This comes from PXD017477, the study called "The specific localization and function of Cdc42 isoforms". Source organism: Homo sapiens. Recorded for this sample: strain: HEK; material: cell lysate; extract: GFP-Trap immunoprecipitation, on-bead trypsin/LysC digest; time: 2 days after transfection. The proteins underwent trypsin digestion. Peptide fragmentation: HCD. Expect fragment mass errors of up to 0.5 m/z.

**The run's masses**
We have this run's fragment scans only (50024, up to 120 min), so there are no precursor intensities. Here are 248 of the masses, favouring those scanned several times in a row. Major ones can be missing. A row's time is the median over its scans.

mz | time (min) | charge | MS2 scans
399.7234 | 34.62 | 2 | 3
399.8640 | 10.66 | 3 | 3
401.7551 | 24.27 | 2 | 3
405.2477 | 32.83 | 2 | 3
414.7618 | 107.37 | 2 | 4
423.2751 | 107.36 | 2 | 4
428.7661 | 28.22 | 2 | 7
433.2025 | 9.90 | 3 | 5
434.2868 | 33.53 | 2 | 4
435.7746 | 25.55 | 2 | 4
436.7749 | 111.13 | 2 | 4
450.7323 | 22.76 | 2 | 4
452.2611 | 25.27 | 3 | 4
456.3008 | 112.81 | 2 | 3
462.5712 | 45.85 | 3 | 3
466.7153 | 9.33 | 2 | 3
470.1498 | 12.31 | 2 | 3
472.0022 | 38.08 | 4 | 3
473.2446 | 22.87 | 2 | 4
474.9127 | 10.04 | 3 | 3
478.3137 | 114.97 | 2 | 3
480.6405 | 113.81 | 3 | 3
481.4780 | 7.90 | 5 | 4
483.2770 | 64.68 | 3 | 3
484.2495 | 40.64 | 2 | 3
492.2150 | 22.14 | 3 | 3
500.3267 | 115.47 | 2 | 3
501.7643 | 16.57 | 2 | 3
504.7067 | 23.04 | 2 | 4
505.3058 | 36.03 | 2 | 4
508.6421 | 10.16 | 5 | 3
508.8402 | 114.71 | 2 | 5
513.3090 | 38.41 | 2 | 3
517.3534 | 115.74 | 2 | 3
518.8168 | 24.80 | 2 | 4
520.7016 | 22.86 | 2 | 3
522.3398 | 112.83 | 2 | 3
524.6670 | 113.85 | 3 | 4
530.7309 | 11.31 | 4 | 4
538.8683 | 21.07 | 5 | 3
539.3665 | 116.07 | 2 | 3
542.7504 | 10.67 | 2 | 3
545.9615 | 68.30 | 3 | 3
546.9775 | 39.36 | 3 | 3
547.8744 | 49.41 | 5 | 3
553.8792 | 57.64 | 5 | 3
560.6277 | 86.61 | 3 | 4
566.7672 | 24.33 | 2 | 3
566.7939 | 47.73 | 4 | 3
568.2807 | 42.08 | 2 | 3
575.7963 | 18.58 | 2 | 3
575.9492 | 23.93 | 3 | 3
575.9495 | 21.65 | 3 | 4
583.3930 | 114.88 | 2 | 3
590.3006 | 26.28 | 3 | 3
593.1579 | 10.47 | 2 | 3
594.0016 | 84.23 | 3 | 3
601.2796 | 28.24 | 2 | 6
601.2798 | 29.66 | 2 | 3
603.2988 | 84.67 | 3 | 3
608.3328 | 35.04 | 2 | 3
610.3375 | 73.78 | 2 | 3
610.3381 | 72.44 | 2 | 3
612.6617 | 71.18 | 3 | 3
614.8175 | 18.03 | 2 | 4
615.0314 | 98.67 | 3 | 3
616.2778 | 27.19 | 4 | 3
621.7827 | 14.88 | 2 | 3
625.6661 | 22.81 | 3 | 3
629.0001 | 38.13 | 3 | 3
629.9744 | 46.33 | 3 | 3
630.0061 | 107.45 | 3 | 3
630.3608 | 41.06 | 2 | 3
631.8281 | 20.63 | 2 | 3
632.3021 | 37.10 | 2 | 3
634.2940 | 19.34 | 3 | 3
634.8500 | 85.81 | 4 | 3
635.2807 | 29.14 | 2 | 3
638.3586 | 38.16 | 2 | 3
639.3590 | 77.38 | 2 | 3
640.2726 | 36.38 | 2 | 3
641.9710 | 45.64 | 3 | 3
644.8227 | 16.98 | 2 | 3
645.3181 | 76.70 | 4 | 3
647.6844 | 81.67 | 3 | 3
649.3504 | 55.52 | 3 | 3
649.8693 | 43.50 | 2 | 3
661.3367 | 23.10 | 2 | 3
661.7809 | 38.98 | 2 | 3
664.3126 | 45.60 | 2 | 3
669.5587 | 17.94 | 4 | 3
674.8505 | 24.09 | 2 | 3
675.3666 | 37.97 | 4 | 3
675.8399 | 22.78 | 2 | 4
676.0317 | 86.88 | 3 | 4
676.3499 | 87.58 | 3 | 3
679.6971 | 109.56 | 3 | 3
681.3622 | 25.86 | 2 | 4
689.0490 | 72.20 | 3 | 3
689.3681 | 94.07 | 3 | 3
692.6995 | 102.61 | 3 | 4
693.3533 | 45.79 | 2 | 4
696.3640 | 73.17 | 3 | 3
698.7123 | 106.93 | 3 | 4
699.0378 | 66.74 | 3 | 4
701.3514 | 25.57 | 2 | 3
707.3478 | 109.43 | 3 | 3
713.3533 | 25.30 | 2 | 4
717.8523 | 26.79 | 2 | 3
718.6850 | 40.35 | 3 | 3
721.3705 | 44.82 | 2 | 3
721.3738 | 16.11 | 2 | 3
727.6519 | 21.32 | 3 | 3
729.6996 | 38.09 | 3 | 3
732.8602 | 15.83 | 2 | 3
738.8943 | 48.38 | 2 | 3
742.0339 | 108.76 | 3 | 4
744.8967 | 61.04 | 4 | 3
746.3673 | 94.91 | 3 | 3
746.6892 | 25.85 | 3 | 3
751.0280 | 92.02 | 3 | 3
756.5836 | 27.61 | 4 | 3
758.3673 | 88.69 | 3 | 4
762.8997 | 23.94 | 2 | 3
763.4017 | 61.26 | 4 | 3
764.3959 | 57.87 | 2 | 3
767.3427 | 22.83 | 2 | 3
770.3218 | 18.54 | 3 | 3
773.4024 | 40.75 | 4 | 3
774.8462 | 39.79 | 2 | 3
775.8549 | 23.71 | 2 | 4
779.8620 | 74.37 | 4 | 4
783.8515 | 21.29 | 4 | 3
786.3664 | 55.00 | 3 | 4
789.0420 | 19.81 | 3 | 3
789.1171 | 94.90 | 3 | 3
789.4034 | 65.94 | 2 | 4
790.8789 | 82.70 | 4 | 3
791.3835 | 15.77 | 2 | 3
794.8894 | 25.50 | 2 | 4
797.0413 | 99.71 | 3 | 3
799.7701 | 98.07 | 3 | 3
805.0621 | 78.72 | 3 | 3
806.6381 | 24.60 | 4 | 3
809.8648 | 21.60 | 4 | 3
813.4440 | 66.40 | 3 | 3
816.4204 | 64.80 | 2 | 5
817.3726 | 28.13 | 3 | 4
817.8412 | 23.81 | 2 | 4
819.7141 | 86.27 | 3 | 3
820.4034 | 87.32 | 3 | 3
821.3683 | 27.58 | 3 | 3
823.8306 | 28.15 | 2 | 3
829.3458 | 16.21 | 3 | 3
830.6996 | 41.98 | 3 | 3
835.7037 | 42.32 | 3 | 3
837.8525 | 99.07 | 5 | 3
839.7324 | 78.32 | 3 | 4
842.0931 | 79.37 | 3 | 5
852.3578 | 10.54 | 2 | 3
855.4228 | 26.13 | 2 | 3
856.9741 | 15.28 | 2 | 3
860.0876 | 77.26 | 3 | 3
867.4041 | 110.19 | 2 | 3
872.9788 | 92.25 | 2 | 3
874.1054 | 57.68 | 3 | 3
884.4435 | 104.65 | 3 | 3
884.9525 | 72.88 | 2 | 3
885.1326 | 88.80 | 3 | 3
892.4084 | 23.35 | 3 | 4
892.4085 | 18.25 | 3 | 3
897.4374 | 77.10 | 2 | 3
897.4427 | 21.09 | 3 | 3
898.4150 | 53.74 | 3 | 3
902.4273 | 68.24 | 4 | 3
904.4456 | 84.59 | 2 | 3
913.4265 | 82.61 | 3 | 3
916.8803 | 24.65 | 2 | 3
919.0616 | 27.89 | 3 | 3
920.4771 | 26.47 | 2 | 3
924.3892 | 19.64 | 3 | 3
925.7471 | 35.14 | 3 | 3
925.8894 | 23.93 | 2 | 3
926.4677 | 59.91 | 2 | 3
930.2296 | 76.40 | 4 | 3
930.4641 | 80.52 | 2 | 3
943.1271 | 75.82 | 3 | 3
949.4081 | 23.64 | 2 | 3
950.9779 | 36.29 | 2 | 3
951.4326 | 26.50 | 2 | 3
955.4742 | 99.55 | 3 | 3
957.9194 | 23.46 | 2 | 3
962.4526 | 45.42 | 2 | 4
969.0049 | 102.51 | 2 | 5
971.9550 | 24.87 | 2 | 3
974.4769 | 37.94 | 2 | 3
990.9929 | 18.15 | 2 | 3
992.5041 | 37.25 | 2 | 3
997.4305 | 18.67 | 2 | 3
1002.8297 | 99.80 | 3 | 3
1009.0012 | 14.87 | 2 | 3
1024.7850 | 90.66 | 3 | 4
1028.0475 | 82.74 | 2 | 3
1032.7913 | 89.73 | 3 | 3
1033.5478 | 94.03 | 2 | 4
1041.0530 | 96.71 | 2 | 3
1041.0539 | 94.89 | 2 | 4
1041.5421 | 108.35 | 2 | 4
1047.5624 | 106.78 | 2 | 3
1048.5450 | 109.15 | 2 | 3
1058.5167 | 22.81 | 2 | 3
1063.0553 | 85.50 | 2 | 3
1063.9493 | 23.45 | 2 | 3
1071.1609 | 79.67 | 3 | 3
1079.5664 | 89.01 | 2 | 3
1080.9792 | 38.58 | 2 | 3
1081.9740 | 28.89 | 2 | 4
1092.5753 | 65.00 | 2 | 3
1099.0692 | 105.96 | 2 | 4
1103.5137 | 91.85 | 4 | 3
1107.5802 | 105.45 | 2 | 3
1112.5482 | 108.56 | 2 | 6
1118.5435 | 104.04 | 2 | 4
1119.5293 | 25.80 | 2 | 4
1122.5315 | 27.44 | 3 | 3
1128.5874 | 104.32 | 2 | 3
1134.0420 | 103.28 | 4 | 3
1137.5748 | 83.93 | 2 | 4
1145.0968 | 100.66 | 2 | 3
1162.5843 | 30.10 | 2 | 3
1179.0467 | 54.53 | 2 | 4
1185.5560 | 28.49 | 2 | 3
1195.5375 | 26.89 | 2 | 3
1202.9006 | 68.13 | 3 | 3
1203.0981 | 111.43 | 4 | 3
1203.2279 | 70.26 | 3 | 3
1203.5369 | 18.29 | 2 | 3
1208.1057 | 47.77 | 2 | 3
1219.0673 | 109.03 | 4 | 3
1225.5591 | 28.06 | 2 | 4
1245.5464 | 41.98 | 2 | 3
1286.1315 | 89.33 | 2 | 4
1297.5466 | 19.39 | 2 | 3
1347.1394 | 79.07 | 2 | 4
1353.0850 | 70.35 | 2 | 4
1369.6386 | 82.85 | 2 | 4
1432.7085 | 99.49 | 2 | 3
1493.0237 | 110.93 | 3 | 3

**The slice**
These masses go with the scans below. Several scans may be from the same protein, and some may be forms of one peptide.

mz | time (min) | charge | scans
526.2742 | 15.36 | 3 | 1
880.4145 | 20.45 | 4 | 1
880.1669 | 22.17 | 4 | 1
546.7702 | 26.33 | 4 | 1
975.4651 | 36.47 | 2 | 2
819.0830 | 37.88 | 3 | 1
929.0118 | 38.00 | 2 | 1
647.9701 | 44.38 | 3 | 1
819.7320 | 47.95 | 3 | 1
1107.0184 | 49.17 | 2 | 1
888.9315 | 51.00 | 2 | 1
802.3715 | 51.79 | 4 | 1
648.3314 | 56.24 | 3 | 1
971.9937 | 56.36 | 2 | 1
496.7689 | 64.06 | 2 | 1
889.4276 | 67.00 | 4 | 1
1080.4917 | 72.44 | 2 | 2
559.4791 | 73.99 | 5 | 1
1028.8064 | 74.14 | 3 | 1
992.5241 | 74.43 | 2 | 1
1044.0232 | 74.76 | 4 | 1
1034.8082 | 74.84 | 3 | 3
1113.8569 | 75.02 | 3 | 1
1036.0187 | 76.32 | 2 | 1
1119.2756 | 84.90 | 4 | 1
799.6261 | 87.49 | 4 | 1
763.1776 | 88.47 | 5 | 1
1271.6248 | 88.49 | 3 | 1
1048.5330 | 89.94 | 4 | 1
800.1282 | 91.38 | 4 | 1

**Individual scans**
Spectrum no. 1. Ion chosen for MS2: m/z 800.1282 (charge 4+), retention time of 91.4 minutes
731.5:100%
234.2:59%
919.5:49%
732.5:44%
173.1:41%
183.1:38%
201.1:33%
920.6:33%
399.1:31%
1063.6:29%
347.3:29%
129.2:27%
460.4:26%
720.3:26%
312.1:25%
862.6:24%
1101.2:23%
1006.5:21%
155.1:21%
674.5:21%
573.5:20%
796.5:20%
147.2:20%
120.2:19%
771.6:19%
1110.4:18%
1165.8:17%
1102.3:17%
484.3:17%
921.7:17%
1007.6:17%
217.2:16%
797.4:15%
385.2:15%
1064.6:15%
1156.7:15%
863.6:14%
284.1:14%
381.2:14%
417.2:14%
Rank 1: EAESCDCLQGFQLTHSLGGGTGSGMGTLLISK (prob. 45%) or EAESCDCLQGFQLTHSLGGGTGSGMGTLLLSK (prob. 45%)
These differ only by I and L, which have the same mass.
From: Tubulin beta chain (TUBB, P07437) (or a close relative)
Matched peaks, taking the likeliest candidate: immonium F 120.2, y1-H2O 129.2, y1 147.2, a2 173.1, b2-H2O 183.1, b2 201.1, y2-NH3 217.2, y2 234.2, b3-H2O 312.1, y3 347.3, b4 417.2, y4 460.4, y5 573.5, y6 674.5, b7-H2O 720.3, y7 731.5, y7 13C 732.5, y8 862.6, y8 13C 863.6, y9 919.5, y9 13C 920.6, y10 1006.5, y10 13C 1007.6, y11 1063.6, y11 13C 1064.6, y23-H2O²⁺ 1101.2, y23²⁺ 1110.4

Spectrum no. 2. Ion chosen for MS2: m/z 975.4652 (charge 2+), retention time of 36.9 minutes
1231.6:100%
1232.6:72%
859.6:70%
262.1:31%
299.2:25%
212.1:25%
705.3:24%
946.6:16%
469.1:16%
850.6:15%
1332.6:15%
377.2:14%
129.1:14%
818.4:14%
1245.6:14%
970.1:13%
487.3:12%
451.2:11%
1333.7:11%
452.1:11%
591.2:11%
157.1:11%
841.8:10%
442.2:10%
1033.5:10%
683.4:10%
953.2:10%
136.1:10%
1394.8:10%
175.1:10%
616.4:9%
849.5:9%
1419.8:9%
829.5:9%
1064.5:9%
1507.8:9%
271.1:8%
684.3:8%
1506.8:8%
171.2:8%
Rank 1: TMPNSSTPTSQINTIDSR (prob. 99%)
From: DNA topoisomerase 2-binding protein 1 (TOPBP1, Q92547)
Matched peaks: y1-H2O 157.1, y1 175.1, y2 262.1, y3 377.2, y5 591.2, y11²⁺ 616.4, y6 705.3, y7 818.4, y16-H2O²⁺ 850.6, y16²⁺ 859.6, y8 946.6, y9 1033.5, y11 1231.6, y11 13C 1232.6, b12 1245.6, y12 1332.6, y12 13C 1333.7, y13 1419.8, y14 1506.8, y14 13C 1507.8

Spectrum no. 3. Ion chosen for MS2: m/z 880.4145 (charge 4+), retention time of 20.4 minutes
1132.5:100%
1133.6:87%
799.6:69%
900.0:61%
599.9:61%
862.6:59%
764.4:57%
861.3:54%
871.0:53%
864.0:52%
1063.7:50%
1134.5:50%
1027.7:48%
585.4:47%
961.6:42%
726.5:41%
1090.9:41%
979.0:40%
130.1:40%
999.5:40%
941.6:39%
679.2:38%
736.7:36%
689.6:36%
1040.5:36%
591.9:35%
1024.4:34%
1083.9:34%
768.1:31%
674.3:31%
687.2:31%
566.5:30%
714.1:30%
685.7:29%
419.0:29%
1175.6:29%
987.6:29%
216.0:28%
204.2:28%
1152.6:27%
Rank 1: NRGSGFGHNGVDGN(deam)GVGQSQAGSGSTPSEPHPVLEK (prob. 60%) or NRGSGFGHN(deam)GVDGNGVGQSQAGSGSTPSEPHPVLEK (prob. 25%)
The doubt is over which residue is modified.
From: YTH domain-containing family protein 2 (YTHDF2, Q9Y5A9), if the peptide is right
Matched peaks, taking the likeliest candidate: y5 585.4, b12²⁺ 599.9, b14²⁺ or b22³⁺ 685.7, y13²⁺ 689.6, b19²⁺ 900.0, b31³⁺ 979.0, b21²⁺ 999.5, y10 or y23²⁺ 1132.5

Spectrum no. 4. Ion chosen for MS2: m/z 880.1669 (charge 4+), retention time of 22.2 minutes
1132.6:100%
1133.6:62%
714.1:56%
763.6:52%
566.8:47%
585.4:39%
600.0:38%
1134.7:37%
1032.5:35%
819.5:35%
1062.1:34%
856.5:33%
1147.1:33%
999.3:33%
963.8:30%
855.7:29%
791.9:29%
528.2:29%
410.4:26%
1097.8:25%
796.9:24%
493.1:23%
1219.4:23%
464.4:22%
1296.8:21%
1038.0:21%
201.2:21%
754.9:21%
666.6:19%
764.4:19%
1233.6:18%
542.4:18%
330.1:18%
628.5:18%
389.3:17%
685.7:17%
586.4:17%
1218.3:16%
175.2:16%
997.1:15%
Rank 1: NRGSGFGHNGVDGNGVGQSQAGSGSTPSEPHPVLEK (prob. 99%)
From: YTH domain-containing family protein 2 (YTHDF2, Q9Y5A9)
Matched peaks: y3 389.3, y7²⁺ 410.4, b9²⁺ 464.4, b10²⁺ 493.1, b11²⁺ 542.4, y10²⁺ 566.8, y5 585.4, y5 13C 586.4, b12²⁺ or b19³⁺ 600.0, b13²⁺ 628.5, b21³⁺ 666.6, b14²⁺ or b22³⁺ 685.7, b15²⁺ 714.1, b16²⁺ 763.6, b17²⁺ 791.9, y16²⁺ 796.9, y7 819.5, b18²⁺ 855.7, b20²⁺ 963.8, y20²⁺ 997.1, b21²⁺ 999.3, b23-H2O²⁺ 1062.1, y10 1132.6, y10 13C 1133.6, y25²⁺ 1218.3, y11 1233.6

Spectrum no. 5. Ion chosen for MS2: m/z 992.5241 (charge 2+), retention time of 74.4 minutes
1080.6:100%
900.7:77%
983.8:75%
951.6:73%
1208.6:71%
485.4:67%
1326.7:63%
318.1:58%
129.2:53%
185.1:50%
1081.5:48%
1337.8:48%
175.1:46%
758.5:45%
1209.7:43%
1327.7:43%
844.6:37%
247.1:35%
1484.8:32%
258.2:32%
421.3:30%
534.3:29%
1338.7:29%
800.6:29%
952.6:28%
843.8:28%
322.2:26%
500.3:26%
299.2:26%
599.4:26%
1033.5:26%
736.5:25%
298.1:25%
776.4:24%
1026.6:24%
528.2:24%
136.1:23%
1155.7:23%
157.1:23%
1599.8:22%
Rank 1: LALSDFEKENTTTIVFR (prob. 99%)
From: Kinetochore-associated protein 1 (KNTC1, P50748)
Matched peaks: y1-H2O or a2 157.1, y1 175.1, b2 185.1, b3 298.1, y2 322.2, y3 421.3, b5 500.3, y4 534.3, y6 736.5, b7-H2O 758.5, b7 776.4, y13²⁺ 800.6, y14²⁺ 843.8, y15²⁺ 900.7, y8 951.6, y8 13C 952.6, precursor-H2O²⁺ 983.8, b9 1033.5, y9 1080.6, y9 13C 1081.5, y10 1208.6, y10 13C 1209.7, y11 1337.8, y11 13C 1338.7, y12 1484.8, y13 1599.8

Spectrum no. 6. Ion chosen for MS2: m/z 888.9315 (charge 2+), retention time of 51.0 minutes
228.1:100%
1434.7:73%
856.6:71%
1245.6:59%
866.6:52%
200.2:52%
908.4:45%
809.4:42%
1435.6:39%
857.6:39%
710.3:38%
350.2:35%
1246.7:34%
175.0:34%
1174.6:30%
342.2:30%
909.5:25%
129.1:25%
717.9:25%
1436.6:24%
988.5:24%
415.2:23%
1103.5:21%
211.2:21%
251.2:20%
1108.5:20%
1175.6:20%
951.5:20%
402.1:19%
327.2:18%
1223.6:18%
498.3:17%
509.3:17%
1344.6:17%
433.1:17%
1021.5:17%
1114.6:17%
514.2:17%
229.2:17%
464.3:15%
Rank 1: NLNPNDSIVVNSCQMK as its M+1 isotope (prob. 90%)
From: General transcription factor 3C polypeptide 1 (GTF3C1, Q12789)
Matched peaks: y1-H2O 129.1, a2 200.2, b2-NH3 211.2, b2 228.1, b3 342.2, y4 509.3, y6 710.3, y13²⁺ 717.9, y7 809.4, y8 908.4, y8 13C 909.5, y9 1021.5, y10 1108.5, y11 1223.6, y13 1434.7, y13 13C 1435.6

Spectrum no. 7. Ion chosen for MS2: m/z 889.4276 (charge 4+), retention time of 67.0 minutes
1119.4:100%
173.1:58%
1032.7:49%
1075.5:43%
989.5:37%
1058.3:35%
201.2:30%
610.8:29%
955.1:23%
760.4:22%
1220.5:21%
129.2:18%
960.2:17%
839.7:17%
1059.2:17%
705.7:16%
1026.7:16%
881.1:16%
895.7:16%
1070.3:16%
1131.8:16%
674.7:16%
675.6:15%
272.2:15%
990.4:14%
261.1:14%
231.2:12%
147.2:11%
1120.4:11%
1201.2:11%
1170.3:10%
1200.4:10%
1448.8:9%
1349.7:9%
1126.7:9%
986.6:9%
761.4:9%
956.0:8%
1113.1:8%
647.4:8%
Rank 1: SIMEECGGVHIHFPVEGSGSDTVVIRGPSSDVEK (prob. 90%)
From: Vigilin (HDLBP, Q00341)
Matched peaks: y1-H2O 129.2, y1 147.2, a2 173.1, b2 201.2, b4²⁺ 231.2, y18²⁺ 895.7, y28³⁺ 955.1, y19²⁺ 960.2, y29³⁺ 989.5, y21²⁺ 1058.3, y31³⁺ 1075.5, b22-H2O²⁺ 1126.7, y22²⁺ 1131.8, y23²⁺ 1200.4

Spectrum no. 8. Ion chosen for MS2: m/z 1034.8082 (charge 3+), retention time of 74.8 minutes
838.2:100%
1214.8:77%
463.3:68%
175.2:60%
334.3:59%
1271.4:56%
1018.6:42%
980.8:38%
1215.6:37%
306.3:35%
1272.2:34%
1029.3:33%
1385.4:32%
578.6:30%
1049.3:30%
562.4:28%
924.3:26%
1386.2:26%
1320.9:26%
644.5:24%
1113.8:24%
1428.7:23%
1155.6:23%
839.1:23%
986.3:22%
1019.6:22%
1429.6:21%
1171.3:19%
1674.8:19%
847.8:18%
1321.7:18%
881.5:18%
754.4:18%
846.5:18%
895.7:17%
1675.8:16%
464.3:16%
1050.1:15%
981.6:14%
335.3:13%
Rank 1: FWEVISDEHGIDPTGTYHGDSDLQLDR (prob. 99%)
From: Tubulin beta chain (TUBB, P07437)
Matched peaks: y1 175.2, a2 306.3, b2 334.3, b3 463.3, b3 13C 464.3, b4 562.4, y10²⁺ 578.6, y5 644.5, b13-H2O²⁺ 754.4, y15²⁺ 838.2, y7 846.5, y23³⁺ 847.8, y16²⁺ 895.7, y18²⁺ 980.8, y9 1018.6, y9 13C 1019.6, y19²⁺ 1049.3, y20²⁺ 1113.8, y10 1155.6, y21²⁺ 1171.3, y22²⁺ 1214.8, y23²⁺ 1271.4, y24²⁺ 1320.9, y25²⁺ 1385.4, b12 1428.7, b12 13C 1429.6, y15 1674.8, y15 13C 1675.8

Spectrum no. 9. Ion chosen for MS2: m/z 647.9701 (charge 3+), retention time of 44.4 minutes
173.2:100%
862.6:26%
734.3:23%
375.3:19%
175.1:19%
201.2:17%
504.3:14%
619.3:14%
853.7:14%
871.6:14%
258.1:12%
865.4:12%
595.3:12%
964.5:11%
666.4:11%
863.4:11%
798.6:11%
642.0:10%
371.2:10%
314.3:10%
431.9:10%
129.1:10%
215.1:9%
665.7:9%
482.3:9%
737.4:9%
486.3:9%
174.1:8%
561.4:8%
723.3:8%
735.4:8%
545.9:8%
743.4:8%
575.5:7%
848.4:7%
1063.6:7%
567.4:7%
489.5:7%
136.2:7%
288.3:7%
Rank 1: not identified

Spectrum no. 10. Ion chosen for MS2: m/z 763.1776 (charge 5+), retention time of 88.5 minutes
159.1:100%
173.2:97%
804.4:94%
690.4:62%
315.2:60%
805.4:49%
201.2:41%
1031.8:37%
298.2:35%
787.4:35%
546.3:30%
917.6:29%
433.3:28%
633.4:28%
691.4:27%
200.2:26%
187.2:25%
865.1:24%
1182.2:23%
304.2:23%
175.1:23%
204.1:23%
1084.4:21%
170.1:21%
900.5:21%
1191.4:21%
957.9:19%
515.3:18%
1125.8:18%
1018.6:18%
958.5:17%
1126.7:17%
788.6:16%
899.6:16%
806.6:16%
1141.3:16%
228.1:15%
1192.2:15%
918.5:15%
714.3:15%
Rank 1: TVWQLSDSSPIDHLNFHKPDFSELTLNGSLEER (prob. 90%)
From: Protein zwilch homolog (ZWILCH, Q9H900)
Matched peaks: immonium W 159.1, a2 173.2, y1 175.1, b2 201.2, y2 304.2, y3 433.3, b4 515.3, y4 546.3, y5 633.4, y6 690.4, y6 13C 691.4, y7-NH3 787.4, y7-NH3 13C 788.6, y7 804.4, y7 13C 805.4, b8-NH3 or y8-NH3 900.5, y8 or b8 917.6, y9 1018.6

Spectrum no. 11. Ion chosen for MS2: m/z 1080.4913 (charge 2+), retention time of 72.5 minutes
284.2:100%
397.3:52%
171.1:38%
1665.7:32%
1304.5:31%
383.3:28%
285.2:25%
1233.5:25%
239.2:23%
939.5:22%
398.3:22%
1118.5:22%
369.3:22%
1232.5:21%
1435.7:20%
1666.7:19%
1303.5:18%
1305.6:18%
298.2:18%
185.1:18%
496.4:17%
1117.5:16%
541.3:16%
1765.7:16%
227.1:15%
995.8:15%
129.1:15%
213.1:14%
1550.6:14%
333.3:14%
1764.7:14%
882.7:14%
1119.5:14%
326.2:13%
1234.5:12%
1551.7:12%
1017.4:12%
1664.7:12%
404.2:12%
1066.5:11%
Rank 1: none found

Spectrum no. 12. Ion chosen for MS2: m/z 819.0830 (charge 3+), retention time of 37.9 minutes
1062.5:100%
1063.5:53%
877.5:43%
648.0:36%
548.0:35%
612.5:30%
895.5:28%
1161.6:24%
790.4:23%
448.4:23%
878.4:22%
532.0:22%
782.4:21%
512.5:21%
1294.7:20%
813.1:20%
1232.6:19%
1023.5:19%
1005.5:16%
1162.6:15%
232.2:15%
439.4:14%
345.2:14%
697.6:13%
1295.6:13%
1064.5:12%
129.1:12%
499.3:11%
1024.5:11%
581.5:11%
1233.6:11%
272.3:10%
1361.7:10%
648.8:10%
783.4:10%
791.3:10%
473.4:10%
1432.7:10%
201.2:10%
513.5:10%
Rank 1: SRTPGPWLQAEAVGQSSDDIKGR (prob. 99%)
From: WAS/WASL-interacting protein family member 3 (WIPF3, A6NGB9)
Matched peaks: y2 232.2, b3 345.2, y8²⁺ or b8-H2O²⁺ 439.4, b8²⁺ 448.4, y4 473.4, b5 499.3, b9²⁺ 512.5, y10²⁺ 532.0, b10²⁺ 548.0, y11²⁺ 581.5, b11²⁺ 612.5, b12²⁺ 648.0, b13²⁺ 697.6, b7 782.4, b7 13C 783.4, precursor-H2O³⁺ 813.1, y8 877.5, y8 13C 878.4, b8 895.5, y9 1005.5, b9 1023.5, b9 13C 1024.5, y10 1062.5, y10 13C 1063.5, y11 1161.6, y11 13C 1162.6, y12 1232.6, y12 13C 1233.6, b12 1294.7, b12 13C 1295.6, y13 1361.7, y14 1432.7

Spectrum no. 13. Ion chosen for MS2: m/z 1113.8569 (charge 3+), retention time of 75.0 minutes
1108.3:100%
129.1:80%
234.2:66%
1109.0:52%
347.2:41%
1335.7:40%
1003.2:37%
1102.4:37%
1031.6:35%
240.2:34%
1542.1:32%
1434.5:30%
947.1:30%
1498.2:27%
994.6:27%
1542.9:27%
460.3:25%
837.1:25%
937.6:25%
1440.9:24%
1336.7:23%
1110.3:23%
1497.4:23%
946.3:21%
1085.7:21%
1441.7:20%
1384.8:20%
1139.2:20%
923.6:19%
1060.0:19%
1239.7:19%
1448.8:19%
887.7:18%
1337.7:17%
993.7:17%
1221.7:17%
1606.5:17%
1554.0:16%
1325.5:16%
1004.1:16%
Rank 1: KESESCDCLQGFQLTHSLGGGT[-18.0106]GSGM[+15.9949]GTLLISK (prob. 10%) or KESESCDCLQGFQLTHSLGGGTGSGM[+15.9949]GT[-18.0106]LLISK (prob. 10%) or KESESCDCLQGFQLTHSLGGGTGS[-18.0106]GM[+15.9949]GTLLISK (prob. 10%)
The doubt is over which residue is modified.
From: Tubulin beta-2A chain (TUBB2A, Q13885) (or a close relative), if the peptide is right
Matched peaks, taking the likeliest candidate: y1-H2O 129.1, y2 234.2, b2-H2O 240.2, y3 347.2, y4 460.3, precursor-H2O³⁺ 1108.3, y23²⁺ 1109.0, b29²⁺ 1440.9, b30²⁺ 1497.4, y30²⁺ 1498.2, y31²⁺ 1542.1, b31²⁺ 1554.0, y32²⁺ 1606.5

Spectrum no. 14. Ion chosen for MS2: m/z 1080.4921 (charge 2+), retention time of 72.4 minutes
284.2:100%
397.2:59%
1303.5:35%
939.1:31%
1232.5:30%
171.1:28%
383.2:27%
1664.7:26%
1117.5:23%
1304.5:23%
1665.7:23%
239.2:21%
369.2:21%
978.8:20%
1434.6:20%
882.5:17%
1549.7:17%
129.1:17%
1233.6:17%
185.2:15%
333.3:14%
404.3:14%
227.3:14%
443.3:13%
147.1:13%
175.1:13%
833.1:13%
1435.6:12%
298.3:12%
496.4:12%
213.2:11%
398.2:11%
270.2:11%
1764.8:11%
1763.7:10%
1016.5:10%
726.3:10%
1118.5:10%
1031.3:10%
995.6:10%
Rank 1: VAILVDDMAD[-18.0106]TCGTICH[+15.9949]AADK (prob. 15%) or VAILVDDM[+15.9949]AD[-18.0106]TCGTICHAADK (prob. 10%) or VAILVDDM[+15.9949]ADTCGT[-18.0106]ICHAADK (prob. 5%) or VAILVDDM[+15.9949]ADT[-18.0106]CGTICHAADK (prob. 5%)
The doubt is over which residue is modified.
From: Ribose-phosphate pyrophosphokinase 1 (PRPS1, P60891) (or a close relative), if the peptide is right
Matched peaks, taking the likeliest candidate: y1-H2O 129.1, y1 147.1, b2 171.1, b3 284.2, y3 333.3, a4 369.2, b4 397.2, b4 13C 398.2, y4 404.3, b5 496.4, b7 726.3, y16²⁺ 833.1, y17²⁺ 882.5, y18²⁺ 939.1, y19²⁺ 995.6, y10-H2O 1016.5, y20²⁺ 1031.3, y11-H2O 1117.5, y12 1232.5, y12 13C 1233.6, y13 1303.5, y13 13C 1304.5, y14 1434.6, y14 13C 1435.6, y15 1549.7, y16 1664.7, y16 13C 1665.7, y17 1763.7, y17 13C 1764.8

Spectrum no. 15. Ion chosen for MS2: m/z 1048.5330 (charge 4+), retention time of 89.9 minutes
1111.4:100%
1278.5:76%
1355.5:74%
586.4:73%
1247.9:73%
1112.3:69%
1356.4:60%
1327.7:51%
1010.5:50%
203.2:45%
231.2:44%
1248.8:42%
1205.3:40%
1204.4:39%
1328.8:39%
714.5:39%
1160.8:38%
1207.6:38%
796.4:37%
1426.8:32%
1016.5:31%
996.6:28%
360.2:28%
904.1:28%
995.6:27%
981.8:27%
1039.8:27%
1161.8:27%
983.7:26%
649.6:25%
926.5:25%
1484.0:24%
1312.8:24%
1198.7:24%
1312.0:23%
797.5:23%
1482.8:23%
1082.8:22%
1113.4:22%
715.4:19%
Rank 1: VMEPDPNSENIAAISQSSVGSDLFVFKPSEPRPLYIQK as its M+1 isotope (prob. 80%) or VMEPDPNSENIAAISQSSVGSDLFVFKPSEPRPLYIQ(deam)K (prob. 5%)
Either deamidation, or the instrument picked a heavier isotope.
From: WD repeat-containing protein 75 (WDR75, Q8IWA0)
Matched peaks, taking the likeliest candidate: a2 203.2, b2 231.2, b3 360.2, b12²⁺ 649.6, y24³⁺ 904.1, y16²⁺ 981.8, y8-H2O 996.6, y18²⁺ 1082.8, y19²⁺ 1111.4, y20²⁺ 1160.8, a11 1198.7, y21²⁺ 1204.4, y22²⁺ 1247.9, y23²⁺ 1312.0, y11 1327.7, y11 13C 1328.8, y24²⁺ 1355.5, y27²⁺ 1482.8

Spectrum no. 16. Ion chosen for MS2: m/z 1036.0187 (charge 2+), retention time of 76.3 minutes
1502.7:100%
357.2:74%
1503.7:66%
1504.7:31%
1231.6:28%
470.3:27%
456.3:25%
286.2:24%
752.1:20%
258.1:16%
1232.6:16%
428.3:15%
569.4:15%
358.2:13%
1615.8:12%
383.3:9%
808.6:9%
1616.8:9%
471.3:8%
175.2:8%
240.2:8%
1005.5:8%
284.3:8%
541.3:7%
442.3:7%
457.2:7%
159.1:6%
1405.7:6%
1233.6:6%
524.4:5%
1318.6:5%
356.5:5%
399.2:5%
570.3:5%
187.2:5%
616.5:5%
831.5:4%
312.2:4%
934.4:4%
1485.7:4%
Rank 1: VWAVLPSSPEACGAASLQER (prob. 90%)
From: Iron-sulfur cluster assembly factor IBA57, mitochondrial (IBA57, Q5T440)
Matched peaks: immonium W 159.1, y1 175.2, a2 258.1, b2 286.2, b3 357.2, b3 13C 358.2, a4 428.3, b4 456.3, b4 13C 457.2, a5 541.3, b5 569.4, b5 13C 570.3, y12²⁺ 616.5, y15²⁺ 752.1, y16²⁺ 808.6, y8 831.5, y9 934.4, y10 1005.5, y12 1231.6, y12 13C 1232.6, y13 1318.6, y14 1405.7, y15-NH3 1485.7, y15 1502.7, y15 13C 1503.7, y16 1615.8, y16 13C 1616.8

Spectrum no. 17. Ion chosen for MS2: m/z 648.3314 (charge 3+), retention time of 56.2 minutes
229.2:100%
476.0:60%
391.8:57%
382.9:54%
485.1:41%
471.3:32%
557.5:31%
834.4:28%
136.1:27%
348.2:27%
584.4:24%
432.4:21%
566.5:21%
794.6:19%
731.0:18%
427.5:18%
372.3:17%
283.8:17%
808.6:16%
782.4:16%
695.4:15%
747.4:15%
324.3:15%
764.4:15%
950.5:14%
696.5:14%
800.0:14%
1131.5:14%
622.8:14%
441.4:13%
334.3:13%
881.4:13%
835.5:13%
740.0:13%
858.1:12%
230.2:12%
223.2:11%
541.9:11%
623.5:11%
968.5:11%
Rank 1: RTHNGESVSYLFSHVPL (prob. 99%)
From: Ribose-phosphate pyrophosphokinase 1 (PRPS1, P60891) (or a close relative)
Matched peaks: immonium Y 136.1, y2 229.2, b5²⁺ 283.8, b6²⁺ 348.2, b7²⁺ 391.8, b8-H2O²⁺ 432.4, b8²⁺ 441.4, b9-H2O²⁺ 476.0, b9²⁺ 485.1, b10-H2O²⁺ 557.5, b10²⁺ or b5 566.5, b11²⁺ 622.8, b6 695.4, b13-H2O²⁺ 731.0, b13²⁺ 740.0, b7-H2O 764.4, b7 782.4, y7-H2O 794.6, b14²⁺ 808.6, y15-H2O²⁺ 834.4, b15²⁺ 858.1, b8 881.4, b9-H2O 950.5, b9 968.5, b10 1131.5

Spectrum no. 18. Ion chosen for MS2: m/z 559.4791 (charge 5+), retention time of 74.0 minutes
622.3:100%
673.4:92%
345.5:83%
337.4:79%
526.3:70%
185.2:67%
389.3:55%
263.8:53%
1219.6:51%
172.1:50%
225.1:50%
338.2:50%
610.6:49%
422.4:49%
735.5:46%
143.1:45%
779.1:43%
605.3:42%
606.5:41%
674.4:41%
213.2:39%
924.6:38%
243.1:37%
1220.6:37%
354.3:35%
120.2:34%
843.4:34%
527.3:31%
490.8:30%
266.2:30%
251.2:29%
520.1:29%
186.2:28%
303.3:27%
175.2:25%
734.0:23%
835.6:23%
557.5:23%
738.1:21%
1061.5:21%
Rank 1: GAHNGQGLGNAFLSHISACDGIFHLTR (prob. 90%)
From: Obg-like ATPase 1 (OLA1, Q9NTK5)
Matched peaks: immonium F 120.2, y1 175.2, y4²⁺ 263.8, b3 266.2, y5²⁺ 337.4, y3 389.3, y7²⁺ 422.4, y13³⁺ 490.8, y4 526.3, y4 13C 527.3, y15³⁺ 557.5, b7 622.3, y5 673.4, y5 13C 674.4, y13²⁺ 735.5, y21-H2O³⁺ or y21-NH3³⁺ 738.1, y14²⁺ 779.1, y15²⁺ 835.6, y7 843.4, y9 1061.5, y11 1219.6, y11 13C 1220.6

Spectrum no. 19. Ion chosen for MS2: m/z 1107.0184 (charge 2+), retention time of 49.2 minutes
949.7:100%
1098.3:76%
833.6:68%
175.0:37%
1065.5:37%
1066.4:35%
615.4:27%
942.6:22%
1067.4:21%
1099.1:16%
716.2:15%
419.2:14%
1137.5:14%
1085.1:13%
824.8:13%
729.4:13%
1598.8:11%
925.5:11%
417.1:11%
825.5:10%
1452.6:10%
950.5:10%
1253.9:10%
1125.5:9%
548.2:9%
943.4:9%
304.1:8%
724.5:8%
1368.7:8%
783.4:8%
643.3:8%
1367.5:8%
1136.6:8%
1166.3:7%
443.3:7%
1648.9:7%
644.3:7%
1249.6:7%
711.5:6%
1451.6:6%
Rank 1: [+42.0106]-ASDCEPALNQAEGRNPTLER (prob. 90%)
From: Neurochondrin (NCDN, Q9UBB6)
Matched peaks: y1 175.0, y2 304.1, b4 419.2, b5 548.2, y5 615.4, y6-H2O 711.5, b7 716.2, y6 729.4, y15²⁺ 833.6, y8-NH3 or b9-H2O 925.5, y8 942.6, b9 943.4, y17²⁺ 949.7, precursor-H2O²⁺ 1098.3, b11-NH3 1125.5, b15 1598.8, y15-NH3 1648.9

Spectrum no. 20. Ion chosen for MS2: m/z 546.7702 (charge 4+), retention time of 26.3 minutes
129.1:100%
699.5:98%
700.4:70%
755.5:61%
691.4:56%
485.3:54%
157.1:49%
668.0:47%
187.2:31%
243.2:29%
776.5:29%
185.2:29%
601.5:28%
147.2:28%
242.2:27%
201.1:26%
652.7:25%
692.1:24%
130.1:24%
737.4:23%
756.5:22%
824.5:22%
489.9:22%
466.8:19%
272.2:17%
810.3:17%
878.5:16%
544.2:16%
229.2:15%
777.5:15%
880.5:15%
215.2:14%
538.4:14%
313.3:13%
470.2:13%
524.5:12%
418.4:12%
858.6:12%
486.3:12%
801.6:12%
Rank 1: unidentified

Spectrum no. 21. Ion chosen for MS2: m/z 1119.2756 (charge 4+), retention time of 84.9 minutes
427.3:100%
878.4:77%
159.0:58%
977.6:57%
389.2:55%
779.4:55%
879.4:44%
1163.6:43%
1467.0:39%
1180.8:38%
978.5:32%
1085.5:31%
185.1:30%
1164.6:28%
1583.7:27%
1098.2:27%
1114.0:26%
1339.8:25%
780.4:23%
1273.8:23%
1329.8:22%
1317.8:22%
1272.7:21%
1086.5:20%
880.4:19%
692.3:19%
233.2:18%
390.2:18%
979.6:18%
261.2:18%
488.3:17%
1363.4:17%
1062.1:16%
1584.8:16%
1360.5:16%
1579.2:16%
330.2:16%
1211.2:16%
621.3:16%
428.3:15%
Rank 1: not identified

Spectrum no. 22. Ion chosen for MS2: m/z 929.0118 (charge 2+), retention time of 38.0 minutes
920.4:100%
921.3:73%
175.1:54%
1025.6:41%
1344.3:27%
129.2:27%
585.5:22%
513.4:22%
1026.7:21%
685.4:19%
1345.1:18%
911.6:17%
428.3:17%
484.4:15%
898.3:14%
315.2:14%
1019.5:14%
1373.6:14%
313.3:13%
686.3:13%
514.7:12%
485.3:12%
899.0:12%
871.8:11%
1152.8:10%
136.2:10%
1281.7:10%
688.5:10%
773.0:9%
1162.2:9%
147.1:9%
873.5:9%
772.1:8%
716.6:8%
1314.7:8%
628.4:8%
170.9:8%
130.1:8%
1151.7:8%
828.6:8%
Rank 1: VSQLMEWTNKRPVIR (prob. 90%)
From: Dolichyl-diphosphooligosaccharide--protein glycosyltransferase subunit MAGT1 (MAGT1, Q9H0U3)
Matched peaks: y1 175.1, b3 315.2, b4 428.3, y4 484.4, y9²⁺ 585.5, b6 688.5, y12²⁺ 772.1, precursor-H2O²⁺ 920.4, y9-H2O 1151.7, y10-NH3 1281.7, b11 1373.6

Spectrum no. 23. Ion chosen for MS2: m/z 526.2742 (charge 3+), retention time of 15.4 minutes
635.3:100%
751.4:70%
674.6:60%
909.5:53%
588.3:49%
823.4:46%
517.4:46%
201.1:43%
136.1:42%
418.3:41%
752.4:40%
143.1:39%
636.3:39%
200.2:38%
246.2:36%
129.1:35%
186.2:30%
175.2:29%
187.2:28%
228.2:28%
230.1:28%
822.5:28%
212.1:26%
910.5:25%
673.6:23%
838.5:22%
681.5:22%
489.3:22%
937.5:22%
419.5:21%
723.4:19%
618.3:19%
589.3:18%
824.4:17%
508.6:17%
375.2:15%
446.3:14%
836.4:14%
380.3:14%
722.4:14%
Rank 1: no peptide assigned

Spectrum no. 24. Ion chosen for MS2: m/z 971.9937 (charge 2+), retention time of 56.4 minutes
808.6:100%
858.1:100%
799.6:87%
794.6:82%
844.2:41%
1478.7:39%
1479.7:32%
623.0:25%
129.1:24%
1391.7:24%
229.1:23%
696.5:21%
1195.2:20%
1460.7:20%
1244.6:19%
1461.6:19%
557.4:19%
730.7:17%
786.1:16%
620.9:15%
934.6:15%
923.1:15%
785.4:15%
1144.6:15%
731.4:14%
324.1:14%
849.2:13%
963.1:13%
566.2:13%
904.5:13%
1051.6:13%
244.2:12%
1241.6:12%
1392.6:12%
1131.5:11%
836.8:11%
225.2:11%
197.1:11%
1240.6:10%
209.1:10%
Same neutral mass as scan 17, in a different charge state and at about the same time. Shared peaks include scan 17's b10, b11²⁺, b14²⁺, b15²⁺ and y2.
Rank 1: RTHNGESVSYLFSHVPL (prob. 90%)
From: Ribose-phosphate pyrophosphokinase 1 (PRPS1, P60891) (or a close relative)
Matched peaks: a1 129.1, y2 229.1, b5 566.2, b11²⁺ 623.0, b12²⁺ 696.5, b14-H2O²⁺ 799.6, b14²⁺ 808.6, b15²⁺ 858.1, precursor-H2O²⁺ 963.1, b10 1131.5, b11 1244.6, b12 1391.7, b12 13C 1392.6, b13-H2O 1460.7, b13 1478.7, b13 13C 1479.7

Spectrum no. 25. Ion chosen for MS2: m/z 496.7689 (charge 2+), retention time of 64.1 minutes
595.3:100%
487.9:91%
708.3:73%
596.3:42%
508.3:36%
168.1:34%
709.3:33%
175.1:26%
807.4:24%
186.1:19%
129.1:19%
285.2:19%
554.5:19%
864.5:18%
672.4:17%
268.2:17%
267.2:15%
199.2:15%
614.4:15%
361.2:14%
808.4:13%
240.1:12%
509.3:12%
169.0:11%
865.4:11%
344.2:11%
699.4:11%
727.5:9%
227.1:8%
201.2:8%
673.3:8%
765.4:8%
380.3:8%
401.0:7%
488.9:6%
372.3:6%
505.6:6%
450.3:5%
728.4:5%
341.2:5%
Rank 1: KRSLEGM(ox)R (prob. 99%)
From: Zinc finger protein 831 (ZNF831, Q5JPB2)
Matched peaks: y1 175.1, b2-H2O 267.2, b2-NH3 268.2, b2 285.2, a3 344.2, y3-H2O 361.2, b3 372.3, precursor-H2O²⁺ 487.9, y4 508.3, y4 13C 509.3, b5 614.4, y6 708.3, y6 13C 709.3, y7 864.5, y7 13C 865.4

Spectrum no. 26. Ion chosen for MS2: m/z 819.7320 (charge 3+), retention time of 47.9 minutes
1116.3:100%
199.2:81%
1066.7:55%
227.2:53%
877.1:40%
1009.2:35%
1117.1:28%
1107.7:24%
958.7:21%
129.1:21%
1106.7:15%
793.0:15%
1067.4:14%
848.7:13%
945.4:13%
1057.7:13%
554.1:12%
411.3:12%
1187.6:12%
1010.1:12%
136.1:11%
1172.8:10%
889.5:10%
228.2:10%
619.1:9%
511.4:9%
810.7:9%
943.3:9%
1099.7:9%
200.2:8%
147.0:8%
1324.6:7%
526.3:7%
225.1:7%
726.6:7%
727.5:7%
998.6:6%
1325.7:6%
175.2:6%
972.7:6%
Rank 1: IIVDTYGGWGAHGGGAFSGKDYTK (prob. 99%)
From: S-adenosylmethionine synthase isoform type-2 (MAT2A, P31153) (or a close relative)
Matched peaks: y1-H2O 129.1, immonium Y 136.1, y1 147.0, a2 199.2, b2 227.2, y3 411.3, y4 526.3, y17²⁺ 848.7, y18²⁺ 877.1, y8 945.4, y19²⁺ 958.7, y9-H2O 998.6, y20²⁺ 1009.2, y21-H2O²⁺ 1057.7, y21²⁺ 1066.7, y22²⁺ 1116.3, y23²⁺ 1172.8, y12 1187.6, y13 1324.6, y13 13C 1325.7

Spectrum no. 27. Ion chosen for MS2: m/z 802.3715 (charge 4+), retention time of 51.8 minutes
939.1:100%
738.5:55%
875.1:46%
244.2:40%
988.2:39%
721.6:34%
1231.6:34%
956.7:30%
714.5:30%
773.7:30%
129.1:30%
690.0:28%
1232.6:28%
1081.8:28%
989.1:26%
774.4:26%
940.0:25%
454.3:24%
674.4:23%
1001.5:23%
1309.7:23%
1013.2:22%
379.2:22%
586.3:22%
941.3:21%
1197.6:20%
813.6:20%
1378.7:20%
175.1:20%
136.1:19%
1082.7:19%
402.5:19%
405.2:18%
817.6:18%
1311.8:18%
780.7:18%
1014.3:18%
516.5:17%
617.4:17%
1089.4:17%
Rank 1: RTREEEEDSTIEASDQVSDDTVEMPLPK (prob. 99%)
From: Nucleoprotein TPR (TPR, P12270)
Matched peaks: a1 or y1-H2O 129.1, y2 244.2, y4 454.3, b10²⁺ 617.4, y6 714.5, b12²⁺ 738.5, y7 813.6, b14²⁺ 817.6, b15²⁺ 875.1, b16²⁺ 939.1, y20²⁺ 1081.8, b19²⁺ 1089.4, b21²⁺ 1197.6, y11 1231.6, y11 13C 1232.6, b23²⁺ 1311.8

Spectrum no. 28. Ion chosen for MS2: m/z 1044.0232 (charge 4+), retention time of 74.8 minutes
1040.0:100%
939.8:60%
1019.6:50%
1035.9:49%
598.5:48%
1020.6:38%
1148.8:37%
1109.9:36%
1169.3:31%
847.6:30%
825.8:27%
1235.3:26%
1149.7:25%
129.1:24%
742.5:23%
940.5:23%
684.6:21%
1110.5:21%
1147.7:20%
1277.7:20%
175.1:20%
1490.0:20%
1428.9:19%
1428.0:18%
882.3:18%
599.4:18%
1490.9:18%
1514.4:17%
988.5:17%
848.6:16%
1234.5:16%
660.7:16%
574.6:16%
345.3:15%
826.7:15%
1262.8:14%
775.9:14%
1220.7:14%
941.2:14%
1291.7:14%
Rank 1: KPRPTRAEGSDVANAVLDGADCIMLSGETAKGDYPLEAVR (prob. 90%)
From: Pyruvate kinase PKM (PKM, P14618)
Matched peaks: y1 175.1, y3 345.3, y10²⁺ 574.6, b11²⁺ 598.5, y12²⁺ 660.7, y6 684.6, b22³⁺ 742.5, b15²⁺ 775.9, b16²⁺ 825.8, y7 847.6, y7 13C 848.6, b17²⁺ 882.3, b18²⁺ 939.8, y9 1019.6, y9 13C 1020.6, b33³⁺ 1109.9, y10 1147.7, y22²⁺ 1148.8, b23²⁺ 1169.3, b24²⁺ 1234.5, y24²⁺ 1262.8, b12-NH3 1277.7, b28²⁺ 1428.0, y29²⁺ 1490.0

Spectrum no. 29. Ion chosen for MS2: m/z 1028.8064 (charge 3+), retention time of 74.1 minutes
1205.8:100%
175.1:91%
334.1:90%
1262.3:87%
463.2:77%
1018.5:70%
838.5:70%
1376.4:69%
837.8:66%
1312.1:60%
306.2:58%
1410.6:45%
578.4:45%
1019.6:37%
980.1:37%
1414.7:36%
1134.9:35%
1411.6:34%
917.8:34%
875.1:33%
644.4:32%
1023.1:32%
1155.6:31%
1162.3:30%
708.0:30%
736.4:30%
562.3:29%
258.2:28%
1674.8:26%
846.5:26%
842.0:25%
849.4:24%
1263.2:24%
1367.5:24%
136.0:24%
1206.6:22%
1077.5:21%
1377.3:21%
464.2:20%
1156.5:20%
Rank 1: FWEVISD(-h2o)EHGIDPTGTYHGDSDLQLDR (prob. 20%) or FWEVISDE(-h2o)HGIDPTGTYHGDSDLQLDR (prob. 10%) or FWEVISDEHGID(-h2o)PTGTYHGDSDLQLDR (prob. 5%)
The doubt is over which residue is modified.
From: Tubulin beta chain (TUBB, P07437), if the peptide is right
Matched peaks, taking the likeliest candidate: immonium Y 136.0, y1 175.1, a2 306.2, b2 334.1, b3 463.2, b3 13C 464.2, b4 562.3, y10²⁺ 578.4, y5 644.4, y15²⁺ 837.8, y23³⁺ 842.0, y7 846.5, y24³⁺ or b16-H2O²⁺ 875.1, y25³⁺ 917.8, y26³⁺ 980.1, y9 1018.5, y9 13C 1019.6, precursor-H2O³⁺ 1023.1, y10 1155.6, y10 13C 1156.5, y21²⁺ 1162.3, y22²⁺ 1205.8, y23²⁺ 1262.3, y24²⁺ 1312.1, y25-NH3²⁺ or y25-H2O²⁺ 1367.5, y25²⁺ 1376.4, b12 1410.6, b12 13C 1411.6, y15 1674.8

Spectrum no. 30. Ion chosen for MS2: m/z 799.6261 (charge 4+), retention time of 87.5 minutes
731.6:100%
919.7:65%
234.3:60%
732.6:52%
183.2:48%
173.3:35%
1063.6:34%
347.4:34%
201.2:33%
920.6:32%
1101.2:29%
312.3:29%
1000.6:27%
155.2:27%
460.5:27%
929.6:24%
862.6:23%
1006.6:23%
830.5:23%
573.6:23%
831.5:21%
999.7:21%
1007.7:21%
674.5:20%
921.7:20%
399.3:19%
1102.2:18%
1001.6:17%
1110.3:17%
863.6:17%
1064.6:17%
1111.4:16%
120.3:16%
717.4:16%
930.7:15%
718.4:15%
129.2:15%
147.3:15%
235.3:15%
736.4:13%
Rank 1: ESESCD[-18.0106]CLQGFQLTHSLGGGTGSGMGTLLISK (prob. 10%) or ESES[-18.0106]CDCLQGFQLTHSLGGGTGSGMGTLLISK (prob. 5%) or ES[-18.0106]ESCDCLQGFQLTHSLGGGTGSGMGTLLISK (prob. 5%) or E[-18.0106]SESCDCLQGFQLTHSLGGGTGSGMGTLLISK (prob. 5%)
The doubt is over which residue is modified.
From: Tubulin beta-2A chain (TUBB2A, Q13885) (or a close relative), if the peptide is right
Matched peaks, taking the likeliest candidate: immonium F 120.3, y1-H2O 129.2, y1 147.3, y2 234.3, y3 347.4, y4 or y9²⁺ 460.5, y5 573.6, y6 674.5, y7 731.6, y7 13C 732.6, b7 736.4, y8 862.6, y9 919.7, y9 13C 920.6, y10 1006.6, y11 1063.6, y11 13C 1064.6, y23-H2O²⁺ 1101.2, y23²⁺ 1110.3

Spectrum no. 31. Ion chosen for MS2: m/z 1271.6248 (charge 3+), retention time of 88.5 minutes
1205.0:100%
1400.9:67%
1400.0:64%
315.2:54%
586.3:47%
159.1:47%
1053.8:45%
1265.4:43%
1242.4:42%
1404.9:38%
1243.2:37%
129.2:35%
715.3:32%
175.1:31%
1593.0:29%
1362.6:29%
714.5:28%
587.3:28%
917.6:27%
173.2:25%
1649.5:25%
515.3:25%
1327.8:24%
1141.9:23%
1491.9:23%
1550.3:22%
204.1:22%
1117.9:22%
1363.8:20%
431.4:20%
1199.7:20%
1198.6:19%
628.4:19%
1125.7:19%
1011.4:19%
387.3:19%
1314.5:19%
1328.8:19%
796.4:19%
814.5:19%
Rank 1: TVWQLSDSSPIDHLNFHKPDFSELTLNGSLEER as its M+1 isotope (prob. 75%)
From: Protein zwilch homolog (ZWILCH, Q9H900), if the peptide is right
Matched peaks: immonium W 159.1, a2 173.2, y1 175.1, b3 387.3, b4 515.3, b5 628.4, b6 715.3, y8 or b8 917.6, b18²⁺ 1053.8, y31³⁺ 1205.0, y21²⁺ 1242.4, precursor-H2O³⁺ 1265.4, y24²⁺ 1404.9, y26²⁺ 1491.9, y28²⁺ 1593.0, y29²⁺ 1649.5

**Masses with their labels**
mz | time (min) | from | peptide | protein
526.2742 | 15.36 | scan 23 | unlabelled | -
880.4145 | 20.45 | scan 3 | NRGSGFGHNGVDGN(deam)GVGQSQAGSGSTPSEPHPVLEK (uncertain) | YTHDF2, if the peptide is right
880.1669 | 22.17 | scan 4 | NRGSGFGHNGVDGNGVGQSQAGSGSTPSEPHPVLEK | YTHDF2
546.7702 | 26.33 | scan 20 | unlabelled | -
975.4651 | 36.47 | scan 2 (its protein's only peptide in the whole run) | TMPNSSTPTSQINTIDSR | TOPBP1 (rests on one peptide)
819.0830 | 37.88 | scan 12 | SRTPGPWLQAEAVGQSSDDIKGR | WIPF3
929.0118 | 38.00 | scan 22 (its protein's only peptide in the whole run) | VSQLMEWTNKRPVIR | MAGT1 (rests on one peptide)
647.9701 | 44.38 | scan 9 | unlabelled | -
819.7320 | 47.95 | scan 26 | IIVDTYGGWGAHGGGAFSGKDYTK | MAT2A (or a close relative)
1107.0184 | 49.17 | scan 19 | [+42.0106]-ASDCEPALNQAEGRNPTLER | NCDN
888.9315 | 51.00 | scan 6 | NLNPNDSIVVNSCQMK as its M+1 isotope | GTF3C1
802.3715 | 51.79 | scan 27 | RTREEEEDSTIEASDQVSDDTVEMPLPK | TPR
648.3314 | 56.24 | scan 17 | RTHNGESVSYLFSHVPL | PRPS1 (or a close relative)
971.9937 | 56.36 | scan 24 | RTHNGESVSYLFSHVPL | PRPS1 (or a close relative)
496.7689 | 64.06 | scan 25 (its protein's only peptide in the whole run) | KRSLEGM(ox)R | ZNF831 (rests on one peptide)
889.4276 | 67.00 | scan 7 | SIMEECGGVHIHFPVEGSGSDTVVIRGPSSDVEK | HDLBP
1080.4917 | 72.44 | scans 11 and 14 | VAILVDDMAD[-18.0106]TCGTICH[+15.9949]AADK (only a guess) | PRPS1 (or a close relative), if the peptide is right
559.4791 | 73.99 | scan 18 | GAHNGQGLGNAFLSHISACDGIFHLTR | OLA1
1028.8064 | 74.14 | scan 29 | FWEVISD(-h2o)EHGIDPTGTYHGDSDLQLDR (only a guess) | TUBB, if the peptide is right
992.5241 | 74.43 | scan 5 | LALSDFEKENTTTIVFR | KNTC1
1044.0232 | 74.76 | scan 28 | KPRPTRAEGSDVANAVLDGADCIMLSGETAKGDYPLEAVR | PKM
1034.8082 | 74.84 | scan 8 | FWEVISDEHGIDPTGTYHGDSDLQLDR | TUBB
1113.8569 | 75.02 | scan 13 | KESESCDCLQGFQLTHSLGGGT[-18.0106]GSGM[+15.9949]GTLLISK (only a guess) | TUBB2A (or a close relative), if the peptide is right
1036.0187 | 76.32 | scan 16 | VWAVLPSSPEACGAASLQER | IBA57
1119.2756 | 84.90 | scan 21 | unlabelled | -
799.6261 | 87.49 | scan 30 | ESESCD[-18.0106]CLQGFQLTHSLGGGTGSGMGTLLISK (only a guess) | TUBB2A (or a close relative), if the peptide is right
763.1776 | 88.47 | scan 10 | TVWQLSDSSPIDHLNFHKPDFSELTLNGSLEER | ZWILCH
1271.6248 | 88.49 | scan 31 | TVWQLSDSSPIDHLNFHKPDFSELTLNGSLEER as its M+1 isotope (uncertain) | ZWILCH, if the peptide is right
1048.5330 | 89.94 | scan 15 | VMEPDPNSENIAAISQSSVGSDLFVFKPSEPRPLYIQK as its M+1 isotope (uncertain) | WDR75
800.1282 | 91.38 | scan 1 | EAESCDCLQGFQLTHSLGGGTGSGMGTLLISK (I or L uncertain) | TUBB (or a close relative)

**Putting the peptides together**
- Scans 1 and 8: 2 peptides of Tubulin beta chain (TUBB, P07437). These scans cover residues 20-46 and 123-154 of its 444 residues. 1 of the peptides could also come from a close relative. Scan 29 may belong here too.